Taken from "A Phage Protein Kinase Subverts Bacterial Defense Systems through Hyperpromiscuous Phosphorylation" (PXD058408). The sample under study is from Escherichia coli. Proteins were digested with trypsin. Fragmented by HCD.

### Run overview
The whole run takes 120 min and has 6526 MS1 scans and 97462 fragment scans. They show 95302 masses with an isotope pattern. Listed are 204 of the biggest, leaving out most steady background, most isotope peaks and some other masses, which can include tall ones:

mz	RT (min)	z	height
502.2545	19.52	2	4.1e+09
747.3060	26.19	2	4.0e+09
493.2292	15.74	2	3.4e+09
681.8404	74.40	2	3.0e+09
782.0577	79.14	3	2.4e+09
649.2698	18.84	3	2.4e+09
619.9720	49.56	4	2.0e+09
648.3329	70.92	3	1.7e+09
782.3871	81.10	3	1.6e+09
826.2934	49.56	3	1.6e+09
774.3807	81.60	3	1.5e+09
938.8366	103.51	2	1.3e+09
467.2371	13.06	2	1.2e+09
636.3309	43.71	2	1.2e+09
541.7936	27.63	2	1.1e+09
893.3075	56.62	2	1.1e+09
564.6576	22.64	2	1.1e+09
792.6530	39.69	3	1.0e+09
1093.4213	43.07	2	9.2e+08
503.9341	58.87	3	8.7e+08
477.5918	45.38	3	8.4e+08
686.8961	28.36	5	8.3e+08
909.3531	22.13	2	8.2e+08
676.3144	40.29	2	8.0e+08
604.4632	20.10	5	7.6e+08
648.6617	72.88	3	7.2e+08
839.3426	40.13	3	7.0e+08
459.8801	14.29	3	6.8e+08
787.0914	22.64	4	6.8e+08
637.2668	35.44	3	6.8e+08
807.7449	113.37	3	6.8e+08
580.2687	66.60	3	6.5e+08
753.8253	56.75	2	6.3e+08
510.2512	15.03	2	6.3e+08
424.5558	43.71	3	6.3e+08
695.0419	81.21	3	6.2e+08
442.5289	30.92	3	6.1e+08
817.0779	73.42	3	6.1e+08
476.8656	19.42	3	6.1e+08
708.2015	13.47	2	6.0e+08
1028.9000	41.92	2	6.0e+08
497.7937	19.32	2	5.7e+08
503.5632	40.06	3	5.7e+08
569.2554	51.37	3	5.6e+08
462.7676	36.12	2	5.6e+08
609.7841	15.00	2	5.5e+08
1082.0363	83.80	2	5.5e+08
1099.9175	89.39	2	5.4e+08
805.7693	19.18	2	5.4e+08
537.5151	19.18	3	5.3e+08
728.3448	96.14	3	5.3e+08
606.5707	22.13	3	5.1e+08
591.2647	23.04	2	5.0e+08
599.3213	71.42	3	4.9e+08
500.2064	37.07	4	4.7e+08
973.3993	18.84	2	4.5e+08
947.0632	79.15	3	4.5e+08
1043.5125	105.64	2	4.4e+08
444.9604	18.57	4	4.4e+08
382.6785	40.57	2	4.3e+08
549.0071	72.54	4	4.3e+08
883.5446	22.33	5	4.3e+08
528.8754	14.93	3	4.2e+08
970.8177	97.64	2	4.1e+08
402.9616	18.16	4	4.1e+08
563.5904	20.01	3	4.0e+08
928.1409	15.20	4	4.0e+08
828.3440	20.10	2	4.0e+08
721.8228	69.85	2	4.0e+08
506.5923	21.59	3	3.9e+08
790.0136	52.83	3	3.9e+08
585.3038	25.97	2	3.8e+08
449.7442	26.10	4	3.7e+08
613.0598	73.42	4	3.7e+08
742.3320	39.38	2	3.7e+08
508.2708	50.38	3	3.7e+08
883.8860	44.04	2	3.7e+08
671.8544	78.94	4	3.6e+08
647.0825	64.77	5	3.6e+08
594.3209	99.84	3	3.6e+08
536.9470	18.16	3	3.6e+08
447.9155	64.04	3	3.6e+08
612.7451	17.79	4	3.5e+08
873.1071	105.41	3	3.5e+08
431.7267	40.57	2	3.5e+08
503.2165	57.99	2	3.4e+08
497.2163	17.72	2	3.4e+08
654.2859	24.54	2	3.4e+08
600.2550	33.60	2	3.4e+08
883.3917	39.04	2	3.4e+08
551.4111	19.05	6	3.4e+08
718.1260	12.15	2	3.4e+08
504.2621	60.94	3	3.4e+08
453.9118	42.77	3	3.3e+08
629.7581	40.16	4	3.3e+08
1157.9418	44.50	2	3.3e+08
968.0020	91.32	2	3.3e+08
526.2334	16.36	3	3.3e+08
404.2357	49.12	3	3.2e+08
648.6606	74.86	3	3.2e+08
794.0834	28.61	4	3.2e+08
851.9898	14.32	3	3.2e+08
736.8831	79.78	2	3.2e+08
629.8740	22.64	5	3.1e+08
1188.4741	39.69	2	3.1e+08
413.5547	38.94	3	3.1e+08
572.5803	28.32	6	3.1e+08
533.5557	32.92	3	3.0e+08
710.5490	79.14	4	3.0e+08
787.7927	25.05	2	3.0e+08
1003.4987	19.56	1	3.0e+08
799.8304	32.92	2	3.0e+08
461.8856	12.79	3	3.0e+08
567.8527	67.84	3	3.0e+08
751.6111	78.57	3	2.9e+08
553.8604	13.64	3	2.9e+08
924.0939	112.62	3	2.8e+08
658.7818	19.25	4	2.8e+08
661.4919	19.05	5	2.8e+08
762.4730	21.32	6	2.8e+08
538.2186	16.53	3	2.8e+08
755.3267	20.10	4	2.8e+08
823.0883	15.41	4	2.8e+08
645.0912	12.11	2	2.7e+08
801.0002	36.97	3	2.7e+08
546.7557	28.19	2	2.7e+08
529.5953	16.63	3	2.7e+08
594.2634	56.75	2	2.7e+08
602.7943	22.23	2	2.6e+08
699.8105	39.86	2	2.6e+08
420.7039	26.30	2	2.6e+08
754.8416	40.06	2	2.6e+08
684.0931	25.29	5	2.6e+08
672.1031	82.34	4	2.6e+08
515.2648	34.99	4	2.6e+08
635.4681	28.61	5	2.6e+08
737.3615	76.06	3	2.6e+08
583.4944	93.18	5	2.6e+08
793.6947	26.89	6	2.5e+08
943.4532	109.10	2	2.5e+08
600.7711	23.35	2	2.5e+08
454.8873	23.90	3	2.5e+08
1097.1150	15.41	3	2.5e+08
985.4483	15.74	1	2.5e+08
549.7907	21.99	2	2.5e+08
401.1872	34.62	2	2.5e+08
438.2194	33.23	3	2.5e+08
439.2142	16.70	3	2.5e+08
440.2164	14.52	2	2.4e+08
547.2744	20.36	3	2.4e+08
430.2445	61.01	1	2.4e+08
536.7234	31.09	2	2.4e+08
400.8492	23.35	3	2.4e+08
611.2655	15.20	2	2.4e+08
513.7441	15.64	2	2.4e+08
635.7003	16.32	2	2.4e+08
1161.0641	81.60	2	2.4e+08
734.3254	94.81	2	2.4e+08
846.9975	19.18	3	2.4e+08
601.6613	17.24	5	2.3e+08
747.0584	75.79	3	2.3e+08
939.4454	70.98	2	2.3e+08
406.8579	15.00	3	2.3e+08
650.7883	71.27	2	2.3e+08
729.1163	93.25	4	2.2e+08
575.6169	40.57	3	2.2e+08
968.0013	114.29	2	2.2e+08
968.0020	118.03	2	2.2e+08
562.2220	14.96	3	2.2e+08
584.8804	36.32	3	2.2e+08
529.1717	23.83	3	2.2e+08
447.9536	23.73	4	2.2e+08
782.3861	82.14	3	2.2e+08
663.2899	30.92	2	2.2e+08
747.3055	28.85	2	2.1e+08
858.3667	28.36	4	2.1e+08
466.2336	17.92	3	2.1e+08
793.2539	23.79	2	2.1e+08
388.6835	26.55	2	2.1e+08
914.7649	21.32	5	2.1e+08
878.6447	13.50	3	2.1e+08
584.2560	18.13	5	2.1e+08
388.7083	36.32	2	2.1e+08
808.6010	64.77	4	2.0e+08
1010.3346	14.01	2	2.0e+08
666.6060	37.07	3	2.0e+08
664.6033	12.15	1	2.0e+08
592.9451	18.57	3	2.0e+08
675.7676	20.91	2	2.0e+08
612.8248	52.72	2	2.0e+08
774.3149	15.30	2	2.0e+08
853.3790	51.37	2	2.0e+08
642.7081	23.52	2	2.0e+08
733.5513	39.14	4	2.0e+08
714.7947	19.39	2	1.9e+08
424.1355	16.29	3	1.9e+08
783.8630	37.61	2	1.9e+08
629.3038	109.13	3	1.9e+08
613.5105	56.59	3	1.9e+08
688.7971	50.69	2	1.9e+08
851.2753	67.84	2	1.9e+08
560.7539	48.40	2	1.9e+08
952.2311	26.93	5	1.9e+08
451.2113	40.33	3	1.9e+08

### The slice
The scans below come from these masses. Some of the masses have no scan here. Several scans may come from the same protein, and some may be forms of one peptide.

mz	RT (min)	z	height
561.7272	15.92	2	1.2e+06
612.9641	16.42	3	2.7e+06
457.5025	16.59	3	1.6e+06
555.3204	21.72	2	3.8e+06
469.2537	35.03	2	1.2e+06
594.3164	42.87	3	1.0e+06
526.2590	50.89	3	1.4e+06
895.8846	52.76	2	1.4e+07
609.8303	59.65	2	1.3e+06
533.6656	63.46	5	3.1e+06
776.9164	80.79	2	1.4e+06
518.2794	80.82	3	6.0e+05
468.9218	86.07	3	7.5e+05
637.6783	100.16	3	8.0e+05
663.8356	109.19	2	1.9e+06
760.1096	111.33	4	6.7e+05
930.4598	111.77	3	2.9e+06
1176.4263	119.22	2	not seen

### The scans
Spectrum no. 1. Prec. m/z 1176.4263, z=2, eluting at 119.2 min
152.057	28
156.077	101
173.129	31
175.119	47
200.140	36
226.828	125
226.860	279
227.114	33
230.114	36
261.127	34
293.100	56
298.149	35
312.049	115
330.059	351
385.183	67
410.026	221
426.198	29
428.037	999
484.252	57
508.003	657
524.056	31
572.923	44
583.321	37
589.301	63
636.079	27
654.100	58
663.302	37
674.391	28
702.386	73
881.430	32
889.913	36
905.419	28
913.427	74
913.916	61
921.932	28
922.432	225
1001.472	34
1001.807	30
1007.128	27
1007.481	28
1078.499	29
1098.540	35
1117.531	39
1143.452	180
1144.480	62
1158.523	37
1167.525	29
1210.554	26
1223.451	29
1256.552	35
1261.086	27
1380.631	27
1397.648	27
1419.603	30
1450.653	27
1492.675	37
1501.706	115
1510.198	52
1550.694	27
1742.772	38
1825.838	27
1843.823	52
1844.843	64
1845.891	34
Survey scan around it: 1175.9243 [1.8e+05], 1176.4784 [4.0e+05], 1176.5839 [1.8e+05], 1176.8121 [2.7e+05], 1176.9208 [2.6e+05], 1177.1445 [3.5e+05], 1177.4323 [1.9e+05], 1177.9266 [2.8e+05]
Interpretation: unidentified

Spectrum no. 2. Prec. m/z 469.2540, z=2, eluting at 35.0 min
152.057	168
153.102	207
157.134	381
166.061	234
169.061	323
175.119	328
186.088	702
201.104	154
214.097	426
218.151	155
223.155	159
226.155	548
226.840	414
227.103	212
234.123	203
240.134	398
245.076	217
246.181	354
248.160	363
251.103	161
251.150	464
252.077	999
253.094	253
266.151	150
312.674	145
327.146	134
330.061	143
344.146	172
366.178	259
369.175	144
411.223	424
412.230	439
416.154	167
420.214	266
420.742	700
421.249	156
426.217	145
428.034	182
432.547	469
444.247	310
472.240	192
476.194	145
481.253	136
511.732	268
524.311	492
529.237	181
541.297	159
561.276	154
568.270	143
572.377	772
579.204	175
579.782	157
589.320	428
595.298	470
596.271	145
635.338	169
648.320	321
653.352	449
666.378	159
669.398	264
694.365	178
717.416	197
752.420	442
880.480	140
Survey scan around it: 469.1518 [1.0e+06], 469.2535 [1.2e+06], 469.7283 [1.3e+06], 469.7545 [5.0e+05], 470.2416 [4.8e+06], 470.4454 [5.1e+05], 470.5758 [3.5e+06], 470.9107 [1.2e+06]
Interpretation: ANVEIYTK
Confidence: 99%
Source protein: Glutaredoxin 3 (grxC, P0AC64)
Fragment matches: 169.061 -> b2-17, 186.088 -> b2, 248.160 -> y2, 411.223 -> y3, 524.311 -> y4, 635.338 -> y5-18, 653.352 -> y5, 752.420 -> y6
Another precursor seems to contribute: LHDYYKDEVVK [z=3] - 246.181 -> y2, 251.150 -> b2, 366.178 -> b3, 589.320 -> y5, 717.416 -> y6, 880.480 -> y7

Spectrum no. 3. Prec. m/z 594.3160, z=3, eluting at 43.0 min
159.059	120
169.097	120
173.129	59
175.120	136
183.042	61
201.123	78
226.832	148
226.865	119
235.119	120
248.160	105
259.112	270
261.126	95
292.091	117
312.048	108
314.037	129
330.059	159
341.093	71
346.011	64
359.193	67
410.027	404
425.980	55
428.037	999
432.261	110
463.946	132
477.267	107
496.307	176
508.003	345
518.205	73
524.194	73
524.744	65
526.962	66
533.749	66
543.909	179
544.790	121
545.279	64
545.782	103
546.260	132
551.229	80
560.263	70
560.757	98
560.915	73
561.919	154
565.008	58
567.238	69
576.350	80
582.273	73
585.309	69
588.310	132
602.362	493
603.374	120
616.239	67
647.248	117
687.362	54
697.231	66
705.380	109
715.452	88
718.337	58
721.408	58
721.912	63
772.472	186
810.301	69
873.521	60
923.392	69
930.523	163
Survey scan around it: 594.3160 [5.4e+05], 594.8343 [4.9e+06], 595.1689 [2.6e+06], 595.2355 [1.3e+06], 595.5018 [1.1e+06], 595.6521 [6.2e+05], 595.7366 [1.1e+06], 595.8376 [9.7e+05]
Interpretation: DSHGGKPATGTGIGLAVSR
Confidence: 99%
Source protein: Aerobic respiration control sensor protein ArcB (arcB, P58363)
Fragment matches: 175.120 -> y1, 432.261 -> y4, 524.744 -> b12-18^2, 526.962 -> y17^3, 533.749 -> b12^2, 582.273 -> b6, 588.310 -> p-18^3, 602.362 -> y6, 715.452 -> y7, 721.408 -> y16^2, 721.912 -> y16^2 M+1, 772.472 -> y8, 873.521 -> y9, 930.523 -> y10

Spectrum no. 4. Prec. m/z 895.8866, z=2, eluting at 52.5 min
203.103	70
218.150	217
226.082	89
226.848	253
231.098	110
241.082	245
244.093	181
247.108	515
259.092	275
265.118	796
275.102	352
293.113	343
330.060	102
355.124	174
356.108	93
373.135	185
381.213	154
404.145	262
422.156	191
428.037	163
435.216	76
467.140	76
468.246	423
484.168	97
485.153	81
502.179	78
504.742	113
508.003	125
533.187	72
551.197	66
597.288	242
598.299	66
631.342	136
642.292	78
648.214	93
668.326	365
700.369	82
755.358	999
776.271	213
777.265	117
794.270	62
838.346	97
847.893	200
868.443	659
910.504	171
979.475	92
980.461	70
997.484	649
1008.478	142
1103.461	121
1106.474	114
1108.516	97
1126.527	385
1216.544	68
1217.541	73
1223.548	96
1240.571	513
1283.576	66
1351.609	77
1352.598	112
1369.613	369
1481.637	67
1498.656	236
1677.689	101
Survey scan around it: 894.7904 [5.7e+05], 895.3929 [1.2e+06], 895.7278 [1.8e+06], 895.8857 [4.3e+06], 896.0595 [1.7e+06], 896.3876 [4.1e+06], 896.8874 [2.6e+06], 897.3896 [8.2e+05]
Interpretation: EYEENEELSAESYAK
Confidence: 99%
Fragment matches: 218.150 -> y2, 226.082 -> int EN-18, 231.098 -> int EE-28, 241.082 -> int EE-18, 244.093 -> int EN, 259.092 -> int EE, 265.118 -> a2, 275.102 -> b2-18, 293.113 -> b2, 355.124 -> int EEN-18, 373.135 -> int EEN, 381.213 -> y3, 404.145 -> b3-18, 422.156 -> b3, 468.246 -> y4, 502.179 -> int EENE, 533.187 -> b4-18, 551.197 -> b4, 597.288 -> y5, 648.214 -> b5-17, 668.326 -> y6, 755.358 -> y7, 776.271 -> b6-18, 777.265 -> b6-17, 868.443 -> y8, 979.475 -> y9-18, 980.461 -> y9-17, 997.484 -> y9, 1108.516 -> y10-18, 1126.527 -> y10, 1223.548 -> y11-17, 1240.571 -> y11, 1351.609 -> y12-18, 1352.598 -> y12-17, 1369.613 -> y12, 1481.637 -> y13-17, 1498.656 -> y13

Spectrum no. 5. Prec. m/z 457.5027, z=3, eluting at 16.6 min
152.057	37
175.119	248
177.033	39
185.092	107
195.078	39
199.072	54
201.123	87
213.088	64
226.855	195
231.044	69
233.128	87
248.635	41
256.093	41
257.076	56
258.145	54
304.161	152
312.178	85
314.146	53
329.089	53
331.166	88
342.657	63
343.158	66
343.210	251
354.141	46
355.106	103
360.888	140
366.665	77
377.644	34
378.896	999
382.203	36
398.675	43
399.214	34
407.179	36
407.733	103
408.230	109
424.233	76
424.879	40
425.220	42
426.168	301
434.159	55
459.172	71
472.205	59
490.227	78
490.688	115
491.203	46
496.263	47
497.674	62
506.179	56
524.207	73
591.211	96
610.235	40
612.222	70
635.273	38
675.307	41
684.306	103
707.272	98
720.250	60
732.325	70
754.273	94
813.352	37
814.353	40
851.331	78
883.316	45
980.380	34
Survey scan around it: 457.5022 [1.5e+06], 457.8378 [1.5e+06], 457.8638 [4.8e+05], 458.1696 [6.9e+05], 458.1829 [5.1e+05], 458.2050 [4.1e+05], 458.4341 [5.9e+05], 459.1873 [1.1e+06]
Interpretation: ETC(+57.02)PYC(+305.07)HR
Confidence: 40%
Source protein: Glutaredoxin 3 (grxC, P0AC64), if the peptide is right
Fragment matches: 175.119 -> y1, 213.088 -> b2-18, 312.178 -> y2, 490.688 -> y5^2, 612.222 -> y7-18^2, 720.250 -> y3, 883.316 -> y4, 980.380 -> y5

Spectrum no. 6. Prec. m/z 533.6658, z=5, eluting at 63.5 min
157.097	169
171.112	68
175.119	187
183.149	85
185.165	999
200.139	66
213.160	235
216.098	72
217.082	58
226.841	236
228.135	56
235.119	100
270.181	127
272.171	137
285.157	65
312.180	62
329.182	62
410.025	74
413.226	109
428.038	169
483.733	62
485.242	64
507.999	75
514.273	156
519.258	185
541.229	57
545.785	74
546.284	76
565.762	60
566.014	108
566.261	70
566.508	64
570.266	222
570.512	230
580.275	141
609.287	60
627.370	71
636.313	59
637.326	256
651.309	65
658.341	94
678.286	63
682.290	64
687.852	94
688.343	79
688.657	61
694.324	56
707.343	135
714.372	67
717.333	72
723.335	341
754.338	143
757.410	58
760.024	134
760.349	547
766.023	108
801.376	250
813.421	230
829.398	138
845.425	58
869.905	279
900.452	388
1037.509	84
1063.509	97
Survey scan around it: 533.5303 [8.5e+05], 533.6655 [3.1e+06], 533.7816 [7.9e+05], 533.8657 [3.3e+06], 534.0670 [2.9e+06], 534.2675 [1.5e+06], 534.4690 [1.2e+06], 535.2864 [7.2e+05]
Interpretation: VIGVQSENVHGMAASFHSGEITTHR
Confidence: 99%
Source protein: L-threonine dehydratase catabolic TdcB (tdcB, P0AGF8)
Fragment matches: 157.097 -> int GV, 171.112 -> int IG, 175.119 -> y1, 185.165 -> a2, 200.139 -> int VQ-28, 213.160 -> b2, 216.098 -> int QS, 217.082 -> int SE, 228.135 -> int VQ, 270.181 -> b3, 285.157 -> int GVQ, 312.180 -> y2, 413.226 -> y3, 514.273 -> y4, 519.258 -> y9^2, 580.275 -> y16^3, 636.313 -> y11^2, 651.309 -> y18^3, 688.343 -> b14-18^2, 694.324 -> y19^3, 707.343 -> y13^2, 723.335 -> y20^3, 766.023 -> y21^3, 801.376 -> y15^2, 813.421 -> y7, 869.905 -> y16^2, 900.452 -> y8, 1037.509 -> y9

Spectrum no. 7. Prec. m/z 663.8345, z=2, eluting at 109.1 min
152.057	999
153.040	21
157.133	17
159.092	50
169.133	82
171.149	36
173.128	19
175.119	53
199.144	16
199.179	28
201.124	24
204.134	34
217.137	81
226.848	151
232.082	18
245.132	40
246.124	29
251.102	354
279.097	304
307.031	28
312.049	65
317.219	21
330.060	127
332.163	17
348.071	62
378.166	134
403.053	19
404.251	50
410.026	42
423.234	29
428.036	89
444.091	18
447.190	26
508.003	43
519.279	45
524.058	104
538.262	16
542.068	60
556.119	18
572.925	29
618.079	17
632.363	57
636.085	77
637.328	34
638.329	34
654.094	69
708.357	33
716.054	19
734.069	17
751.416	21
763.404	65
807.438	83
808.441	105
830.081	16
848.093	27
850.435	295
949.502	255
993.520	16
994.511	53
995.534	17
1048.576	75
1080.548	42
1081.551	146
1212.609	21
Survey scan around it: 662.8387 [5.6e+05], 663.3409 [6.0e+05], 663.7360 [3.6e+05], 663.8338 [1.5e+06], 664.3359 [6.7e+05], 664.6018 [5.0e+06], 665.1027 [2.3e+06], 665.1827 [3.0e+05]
Interpretation: DYVVSMLDSLGK
Confidence: 99%
Source protein: Cytosol non-specific dipeptidase (pepD, P15288)
Fragment matches: 204.134 -> y2, 251.102 -> a2, 279.097 -> b2, 317.219 -> y3, 378.166 -> b3, 404.251 -> y4, 447.190 -> int SMLD, 519.279 -> y5, 632.363 -> y6, 763.404 -> y7, 850.435 -> y8, 949.502 -> y9, 1048.576 -> y10
Another precursor seems to contribute: LMSWGLVDTFR [z=2] - 175.119 -> y1, 245.132 -> b2, 332.163 -> b3, 423.234 -> y3, 538.262 -> y4, 637.328 -> y5, 807.438 -> y7, 993.520 -> y8, 1080.548 -> y9

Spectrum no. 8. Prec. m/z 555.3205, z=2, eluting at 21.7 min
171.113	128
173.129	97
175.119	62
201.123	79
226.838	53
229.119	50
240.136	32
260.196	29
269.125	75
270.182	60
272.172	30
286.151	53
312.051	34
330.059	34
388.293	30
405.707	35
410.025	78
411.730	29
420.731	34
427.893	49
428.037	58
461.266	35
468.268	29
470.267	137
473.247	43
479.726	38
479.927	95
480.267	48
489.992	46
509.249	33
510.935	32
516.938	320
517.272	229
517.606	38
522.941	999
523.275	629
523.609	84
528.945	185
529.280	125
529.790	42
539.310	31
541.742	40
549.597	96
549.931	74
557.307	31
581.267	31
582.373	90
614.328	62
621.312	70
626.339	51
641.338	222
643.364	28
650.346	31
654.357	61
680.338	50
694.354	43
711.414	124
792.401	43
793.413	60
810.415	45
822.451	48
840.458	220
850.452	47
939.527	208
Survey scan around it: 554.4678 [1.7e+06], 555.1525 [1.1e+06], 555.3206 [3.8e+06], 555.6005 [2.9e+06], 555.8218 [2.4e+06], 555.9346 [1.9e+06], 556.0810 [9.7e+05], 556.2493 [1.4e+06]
Interpretation: GIVEEGHKIK
Confidence: 99%
Source protein: Aerobic respiration control sensor protein ArcB (arcB, P58363)
Fragment matches: 171.113 -> b2, 260.196 -> y2, 270.182 -> b3, 388.293 -> y3, 411.730 -> y7-18^2, 420.731 -> y7^2, 461.266 -> y8-18^2, 470.267 -> y8^2, 582.373 -> y5, 711.414 -> y6, 822.451 -> y7-18, 840.458 -> y7, 850.452 -> b8, 939.527 -> y8

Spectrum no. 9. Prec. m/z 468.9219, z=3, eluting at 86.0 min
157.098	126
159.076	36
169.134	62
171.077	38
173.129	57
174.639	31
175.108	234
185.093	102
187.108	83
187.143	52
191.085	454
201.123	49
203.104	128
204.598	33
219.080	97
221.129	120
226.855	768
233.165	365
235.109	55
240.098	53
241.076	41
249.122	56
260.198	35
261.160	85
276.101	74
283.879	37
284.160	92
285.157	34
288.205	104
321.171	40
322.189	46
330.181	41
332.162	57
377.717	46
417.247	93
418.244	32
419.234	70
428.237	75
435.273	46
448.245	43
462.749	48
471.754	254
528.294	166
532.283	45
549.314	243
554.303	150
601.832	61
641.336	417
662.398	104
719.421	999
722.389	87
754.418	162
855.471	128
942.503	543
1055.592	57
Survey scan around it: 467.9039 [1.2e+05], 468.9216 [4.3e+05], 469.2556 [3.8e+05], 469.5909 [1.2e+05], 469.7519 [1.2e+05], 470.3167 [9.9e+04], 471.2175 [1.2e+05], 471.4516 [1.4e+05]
Interpretation: TTFISTISHELR
Confidence: 99%
Source protein: Aerobic respiration control sensor protein ArcB (arcB, P58363)
Fragment matches: 175.108 -> a2, 185.093 -> b2-18, 203.104 -> b2, 288.205 -> y2, 321.171 -> y5^2, 332.162 -> b3-18, 377.717 -> y6^2, 417.247 -> y3, 419.234 -> y7-18^2, 428.237 -> y7^2, 462.749 -> y8-18^2, 471.754 -> y8^2, 528.294 -> y9^2, 532.283 -> b5-18, 554.303 -> y4, 601.832 -> y10^2, 641.336 -> y5, 754.418 -> y6, 855.471 -> y7, 942.503 -> y8, 1055.592 -> y9

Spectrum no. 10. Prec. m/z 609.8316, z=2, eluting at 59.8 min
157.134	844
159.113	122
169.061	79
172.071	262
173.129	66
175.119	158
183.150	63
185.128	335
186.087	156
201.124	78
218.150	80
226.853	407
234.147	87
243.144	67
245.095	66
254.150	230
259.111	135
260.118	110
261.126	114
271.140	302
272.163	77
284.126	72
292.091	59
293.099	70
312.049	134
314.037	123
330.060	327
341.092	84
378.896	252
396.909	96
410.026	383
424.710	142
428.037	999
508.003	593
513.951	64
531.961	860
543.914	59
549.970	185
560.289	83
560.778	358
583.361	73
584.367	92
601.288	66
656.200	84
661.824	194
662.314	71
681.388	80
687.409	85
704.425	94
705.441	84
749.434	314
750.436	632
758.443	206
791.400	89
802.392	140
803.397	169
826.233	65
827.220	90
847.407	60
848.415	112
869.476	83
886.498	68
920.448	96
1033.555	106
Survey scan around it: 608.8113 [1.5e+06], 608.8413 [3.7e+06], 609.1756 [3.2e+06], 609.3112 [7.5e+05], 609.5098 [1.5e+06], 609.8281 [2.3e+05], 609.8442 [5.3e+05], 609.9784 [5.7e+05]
Interpretation: ANFQADQIIAK
Confidence: 90%
Fragment matches: 169.061 -> b2-17, 186.087 -> b2, 201.124 -> y2-17, 218.150 -> y2, 687.409 -> y6, 758.443 -> y7, 869.476 -> y8-17, 886.498 -> y8, 1033.555 -> y9

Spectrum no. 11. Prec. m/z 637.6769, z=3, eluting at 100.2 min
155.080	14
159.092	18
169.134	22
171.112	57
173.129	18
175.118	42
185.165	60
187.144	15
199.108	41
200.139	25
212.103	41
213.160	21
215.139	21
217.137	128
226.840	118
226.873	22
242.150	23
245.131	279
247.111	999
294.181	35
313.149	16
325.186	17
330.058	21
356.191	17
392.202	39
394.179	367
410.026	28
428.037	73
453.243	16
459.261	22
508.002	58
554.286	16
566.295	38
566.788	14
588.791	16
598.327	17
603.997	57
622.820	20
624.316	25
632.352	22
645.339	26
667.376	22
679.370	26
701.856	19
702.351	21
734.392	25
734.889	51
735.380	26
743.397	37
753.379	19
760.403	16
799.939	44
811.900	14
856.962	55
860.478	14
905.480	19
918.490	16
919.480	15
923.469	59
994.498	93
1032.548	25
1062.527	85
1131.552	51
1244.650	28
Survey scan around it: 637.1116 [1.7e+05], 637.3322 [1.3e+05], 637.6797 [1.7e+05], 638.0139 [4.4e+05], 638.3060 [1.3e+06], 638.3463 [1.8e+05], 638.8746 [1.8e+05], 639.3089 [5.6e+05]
Interpretation: TPNIQIIHAGLEC(+57.02)GLFK
Confidence: 99%
Source protein: Cytosol non-specific dipeptidase (pepD, P15288)
Fragment matches: 171.112 -> a2, 199.108 -> b2, 242.150 -> int AGL, 294.181 -> y2, 313.149 -> b3, 325.186 -> int PNI, 356.191 -> int NIQ, 453.243 -> int PNIQ, 459.261 -> b8^2, 554.286 -> b5, 566.295 -> y10^2, 603.997 -> y16^3, 622.820 -> y11^2, 624.316 -> y5, 667.376 -> b6, 679.370 -> y12^2, 734.392 -> y13-18^2, 734.889 -> y13-17^2, 743.397 -> y13^2, 799.939 -> y14^2, 856.962 -> y15^2, 905.480 -> y16^2, 923.469 -> y8, 994.498 -> y9, 1131.552 -> y10, 1244.650 -> y11

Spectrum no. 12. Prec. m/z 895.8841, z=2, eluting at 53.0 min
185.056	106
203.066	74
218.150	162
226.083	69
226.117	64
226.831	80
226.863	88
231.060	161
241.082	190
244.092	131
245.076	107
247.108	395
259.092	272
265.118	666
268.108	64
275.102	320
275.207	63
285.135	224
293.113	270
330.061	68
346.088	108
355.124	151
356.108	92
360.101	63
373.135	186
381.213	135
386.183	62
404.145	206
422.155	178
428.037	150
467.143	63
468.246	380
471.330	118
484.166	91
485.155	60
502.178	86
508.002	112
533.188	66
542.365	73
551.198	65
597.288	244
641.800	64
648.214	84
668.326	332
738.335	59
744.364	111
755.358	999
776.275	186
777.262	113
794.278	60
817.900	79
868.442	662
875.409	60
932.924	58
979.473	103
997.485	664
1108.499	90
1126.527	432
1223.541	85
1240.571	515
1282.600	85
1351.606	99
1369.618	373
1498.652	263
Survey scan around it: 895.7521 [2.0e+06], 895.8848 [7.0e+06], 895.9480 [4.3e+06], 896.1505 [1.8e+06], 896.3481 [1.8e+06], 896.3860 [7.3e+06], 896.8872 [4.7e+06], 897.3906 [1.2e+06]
The same precursor as scan 4. The peaks in common include scan 4's y6, y7, y8, y9, y10, y11, y12 and y13.
Interpretation: EYEENEELSAESYAK
Confidence: 99%
Fragment matches: 218.150 -> y2, 226.083 -> int EN-18, 241.082 -> int EE-18, 244.092 -> int EN, 259.092 -> int EE, 265.118 -> a2, 275.102 -> b2-18, 293.113 -> b2, 355.124 -> int EEN-18, 373.135 -> int EEN, 381.213 -> y3, 404.145 -> b3-18, 422.155 -> b3, 468.246 -> y4, 502.178 -> int EENE, 533.188 -> b4-18, 551.198 -> b4, 597.288 -> y5, 648.214 -> b5-17, 668.326 -> y6, 738.335 -> y7-17, 755.358 -> y7, 776.275 -> b6-18, 777.262 -> b6-17, 794.278 -> b6, 868.442 -> y8, 979.473 -> y9-18, 997.485 -> y9, 1126.527 -> y10, 1223.541 -> y11-17, 1240.571 -> y11, 1351.606 -> y12-18, 1369.618 -> y12, 1498.652 -> y13

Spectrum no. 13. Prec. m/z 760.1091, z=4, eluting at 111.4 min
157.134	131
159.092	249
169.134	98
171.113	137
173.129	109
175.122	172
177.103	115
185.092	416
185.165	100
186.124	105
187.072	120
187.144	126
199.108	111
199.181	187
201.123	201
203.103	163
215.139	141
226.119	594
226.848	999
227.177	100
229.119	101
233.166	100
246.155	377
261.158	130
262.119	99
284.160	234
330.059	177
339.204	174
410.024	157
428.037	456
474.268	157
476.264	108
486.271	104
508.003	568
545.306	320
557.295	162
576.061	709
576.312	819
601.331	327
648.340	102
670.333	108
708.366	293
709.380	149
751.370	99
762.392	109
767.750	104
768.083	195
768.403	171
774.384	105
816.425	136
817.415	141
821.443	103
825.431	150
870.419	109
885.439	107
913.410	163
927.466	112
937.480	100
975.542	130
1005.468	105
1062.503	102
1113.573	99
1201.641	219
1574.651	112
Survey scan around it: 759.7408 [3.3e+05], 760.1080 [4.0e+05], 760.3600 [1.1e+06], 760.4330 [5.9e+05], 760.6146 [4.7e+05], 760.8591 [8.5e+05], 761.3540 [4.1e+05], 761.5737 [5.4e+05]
Interpretation: TTVPQIFIDAQHIGGC(+305.07)DDLYALDAR
Confidence: 30%
Source protein: Glutaredoxin 3 (grxC, P0AC64), if the peptide is right
Fragment matches: 175.122 -> y1, 185.092 -> b2-18, 203.103 -> b2, 229.119 -> y4-17^2, 246.155 -> y2, 284.160 -> b3-18, 474.268 -> y4, 545.306 -> y5, 708.366 -> y6, 821.443 -> y7

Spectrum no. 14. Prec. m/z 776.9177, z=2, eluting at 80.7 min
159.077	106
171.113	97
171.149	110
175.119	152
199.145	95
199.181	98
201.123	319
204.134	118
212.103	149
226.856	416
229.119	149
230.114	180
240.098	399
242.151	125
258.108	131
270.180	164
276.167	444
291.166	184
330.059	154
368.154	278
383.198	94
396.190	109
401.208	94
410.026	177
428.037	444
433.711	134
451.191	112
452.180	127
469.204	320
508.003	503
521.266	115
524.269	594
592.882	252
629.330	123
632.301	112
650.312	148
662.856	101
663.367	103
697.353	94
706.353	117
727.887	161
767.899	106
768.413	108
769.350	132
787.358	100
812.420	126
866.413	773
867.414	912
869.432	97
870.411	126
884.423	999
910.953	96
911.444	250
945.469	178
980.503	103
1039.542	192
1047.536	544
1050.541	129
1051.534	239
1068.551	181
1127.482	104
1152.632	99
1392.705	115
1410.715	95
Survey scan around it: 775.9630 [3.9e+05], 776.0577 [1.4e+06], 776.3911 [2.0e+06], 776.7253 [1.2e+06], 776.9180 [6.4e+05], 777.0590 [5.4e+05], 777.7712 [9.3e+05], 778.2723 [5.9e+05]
Interpretation: DIATLKNYITESGK
Confidence: 90%
Source protein: Small ribosomal subunit protein bS18 (rpsR, P0A7T9)
Fragment matches: 201.123 -> a2, 204.134 -> y2, 229.119 -> b2, 291.166 -> y3, 383.198 -> b4-18, 401.208 -> b4, 521.266 -> y5, 662.856 -> y12^2, 767.899 -> p-18^2, 768.413 -> p-17^2, 911.444 -> y8, 1039.542 -> y9, 1152.632 -> y10

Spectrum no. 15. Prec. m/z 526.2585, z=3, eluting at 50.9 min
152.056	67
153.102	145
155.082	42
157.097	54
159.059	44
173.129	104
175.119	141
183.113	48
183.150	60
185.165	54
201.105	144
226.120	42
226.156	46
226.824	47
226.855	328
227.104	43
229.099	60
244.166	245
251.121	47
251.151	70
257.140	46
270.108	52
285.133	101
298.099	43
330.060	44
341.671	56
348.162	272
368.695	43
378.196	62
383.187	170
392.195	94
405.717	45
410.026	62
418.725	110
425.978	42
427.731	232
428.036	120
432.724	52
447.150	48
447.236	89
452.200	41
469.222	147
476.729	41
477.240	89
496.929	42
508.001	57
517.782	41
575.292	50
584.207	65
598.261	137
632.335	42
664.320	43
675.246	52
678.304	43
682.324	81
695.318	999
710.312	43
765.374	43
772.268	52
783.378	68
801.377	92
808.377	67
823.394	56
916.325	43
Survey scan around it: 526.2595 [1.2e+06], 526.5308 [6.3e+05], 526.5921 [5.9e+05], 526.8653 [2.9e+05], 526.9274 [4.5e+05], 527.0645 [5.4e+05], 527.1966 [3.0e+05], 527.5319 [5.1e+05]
Interpretation: HFKPGDTVPEMYR
Confidence: 99%
Source protein: Nickel/cobalt homeostasis protein RcnB (rcnB, P64534)
Fragment matches: 155.082 -> int PG, 175.119 -> y1, 226.156 -> int KP, 227.104 -> int PE, 257.140 -> a2, 270.108 -> int PGD, 285.133 -> b2, 341.671 -> b6^2, 348.162 -> y5^2, 383.187 -> b7-18^2, 392.195 -> b7^2, 432.724 -> b8-18^2, 452.200 -> y3-17, 469.222 -> y3, 598.261 -> y4, 664.320 -> b6-18, 678.304 -> y5-17, 682.324 -> b6, 695.318 -> y5, 765.374 -> b7-18, 783.378 -> b7

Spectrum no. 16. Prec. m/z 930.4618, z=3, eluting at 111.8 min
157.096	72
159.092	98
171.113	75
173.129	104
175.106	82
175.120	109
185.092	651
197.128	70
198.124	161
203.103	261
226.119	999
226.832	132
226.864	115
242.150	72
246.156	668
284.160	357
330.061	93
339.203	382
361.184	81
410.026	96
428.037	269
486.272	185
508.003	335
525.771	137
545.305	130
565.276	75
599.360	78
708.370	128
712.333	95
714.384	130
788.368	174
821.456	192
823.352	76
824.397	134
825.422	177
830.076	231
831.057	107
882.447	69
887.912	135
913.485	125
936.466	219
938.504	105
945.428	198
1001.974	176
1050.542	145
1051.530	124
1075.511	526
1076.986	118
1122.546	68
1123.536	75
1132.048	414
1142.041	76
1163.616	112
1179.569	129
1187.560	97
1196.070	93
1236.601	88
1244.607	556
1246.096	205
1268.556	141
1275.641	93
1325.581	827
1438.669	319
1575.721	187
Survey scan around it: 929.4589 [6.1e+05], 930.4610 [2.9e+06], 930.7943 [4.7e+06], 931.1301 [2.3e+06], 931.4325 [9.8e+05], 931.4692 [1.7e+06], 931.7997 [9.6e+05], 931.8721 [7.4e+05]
Interpretation: TTVPQIFIDAQHIGGC(+57.02)DDLYALDAR
Confidence: 99%
Source protein: Glutaredoxin 3 (grxC, P0AC64)
Fragment matches: 171.113 -> int IG, 175.106 -> a2, 175.120 -> y1, 185.092 -> b2-18, 197.128 -> int VP, 198.124 -> int PQ-28, 203.103 -> b2, 226.119 -> int PQ, 242.150 -> int QI, 246.156 -> y2, 284.160 -> b3-18, 339.203 -> int PQI, 361.184 -> y3, 486.272 -> int PQIF, 545.305 -> y5, 599.360 -> int PQIFI, 708.370 -> y6, 714.384 -> int PQIFID, 788.368 -> y14^2, 821.456 -> y7, 830.076 -> y22^3, 887.912 -> y16^2, 945.428 -> y17^2, 1001.974 -> y18^2, 1075.511 -> y19^2, 1123.536 -> y20-17^2, 1132.048 -> y20^2, 1187.560 -> y21-17^2, 1196.070 -> y21^2, 1244.607 -> y22^2, 1268.556 -> y11, 1325.581 -> y12, 1438.669 -> y13, 1575.721 -> y14

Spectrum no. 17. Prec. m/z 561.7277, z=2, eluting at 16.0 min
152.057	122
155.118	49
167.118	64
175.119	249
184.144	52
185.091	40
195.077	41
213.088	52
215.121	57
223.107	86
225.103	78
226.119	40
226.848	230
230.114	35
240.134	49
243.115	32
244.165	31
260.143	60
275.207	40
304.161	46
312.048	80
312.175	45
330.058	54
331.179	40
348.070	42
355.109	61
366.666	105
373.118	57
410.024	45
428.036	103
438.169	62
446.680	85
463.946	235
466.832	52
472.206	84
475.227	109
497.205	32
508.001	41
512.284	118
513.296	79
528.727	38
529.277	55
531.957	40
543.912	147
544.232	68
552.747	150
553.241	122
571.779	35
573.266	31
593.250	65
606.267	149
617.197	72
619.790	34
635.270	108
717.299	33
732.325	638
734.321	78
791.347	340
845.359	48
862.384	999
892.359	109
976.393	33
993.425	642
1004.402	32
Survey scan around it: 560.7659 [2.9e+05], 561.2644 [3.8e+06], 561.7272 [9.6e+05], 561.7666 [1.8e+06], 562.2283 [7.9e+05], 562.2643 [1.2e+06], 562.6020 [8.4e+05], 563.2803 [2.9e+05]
Interpretation: ETC(+57.02)PYC(+57.02)HR
Confidence: 99%
Source protein: Glutaredoxin 3 (grxC, P0AC64)
Fragment matches: 175.119 -> y1, 213.088 -> b2-18, 312.175 -> y2, 366.666 -> y5^2, 373.118 -> b3-18, 438.169 -> y6-17^2, 446.680 -> y6^2, 472.206 -> y3, 497.205 -> y7^2, 635.270 -> y4, 732.325 -> y5, 892.359 -> y6
Another precursor seems to contribute: KMAGQMGNER [z=2] - 260.143 -> b2, 304.161 -> y2, 331.179 -> b3, 475.227 -> y4, 606.267 -> y5, 734.321 -> y6, 791.347 -> y7, 862.384 -> y8, 993.425 -> y9

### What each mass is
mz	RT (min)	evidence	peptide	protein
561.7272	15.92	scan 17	ETC(+57.02)PYC(+57.02)HR	grxC
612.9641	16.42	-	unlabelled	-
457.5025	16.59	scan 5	ETC(+57.02)PYC(+305.07)HR (only a guess)	grxC, if the peptide is right
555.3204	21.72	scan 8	GIVEEGHKIK	arcB
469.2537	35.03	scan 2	ANVEIYTK	grxC
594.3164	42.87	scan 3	DSHGGKPATGTGIGLAVSR	arcB
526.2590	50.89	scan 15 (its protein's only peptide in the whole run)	HFKPGDTVPEMYR	rcnB (rests on one peptide)
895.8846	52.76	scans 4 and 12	EYEENEELSAESYAK	-
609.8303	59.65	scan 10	ANFQADQIIAK	-
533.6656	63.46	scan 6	VIGVQSENVHGMAASFHSGEITTHR	tdcB
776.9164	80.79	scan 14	DIATLKNYITESGK	rpsR
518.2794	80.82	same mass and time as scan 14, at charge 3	DIATLKNYITESGK	rpsR
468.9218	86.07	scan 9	TTFISTISHELR	arcB
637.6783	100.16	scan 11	TPNIQIIHAGLEC(+57.02)GLFK	pepD
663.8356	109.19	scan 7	DYVVSMLDSLGK	pepD
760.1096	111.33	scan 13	TTVPQIFIDAQHIGGC(+305.07)DDLYALDAR (only a guess)	grxC, if the peptide is right
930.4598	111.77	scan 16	TTVPQIFIDAQHIGGC(+57.02)DDLYALDAR	grxC
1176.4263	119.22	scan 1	unlabelled	-

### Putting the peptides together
- Scans 2, 16 and 17: 3 peptides of Glutaredoxin 3 (grxC, P0AC64). These scans cover residues 2-17 and 51-75 of its 83 residues. Scans 5 and 13 may belong here too.
- Scans 3, 8 and 9: 3 peptides of Aerobic respiration control sensor protein ArcB (arcB, P58363). These scans cover residues 284-295, 459-477 and 711-720 of its 778 residues.
- Scans 7 and 11: 2 peptides of Cytosol non-specific dipeptidase (pepD, P15288). These scans cover residues 373-384 and 422-438 of its 485 residues.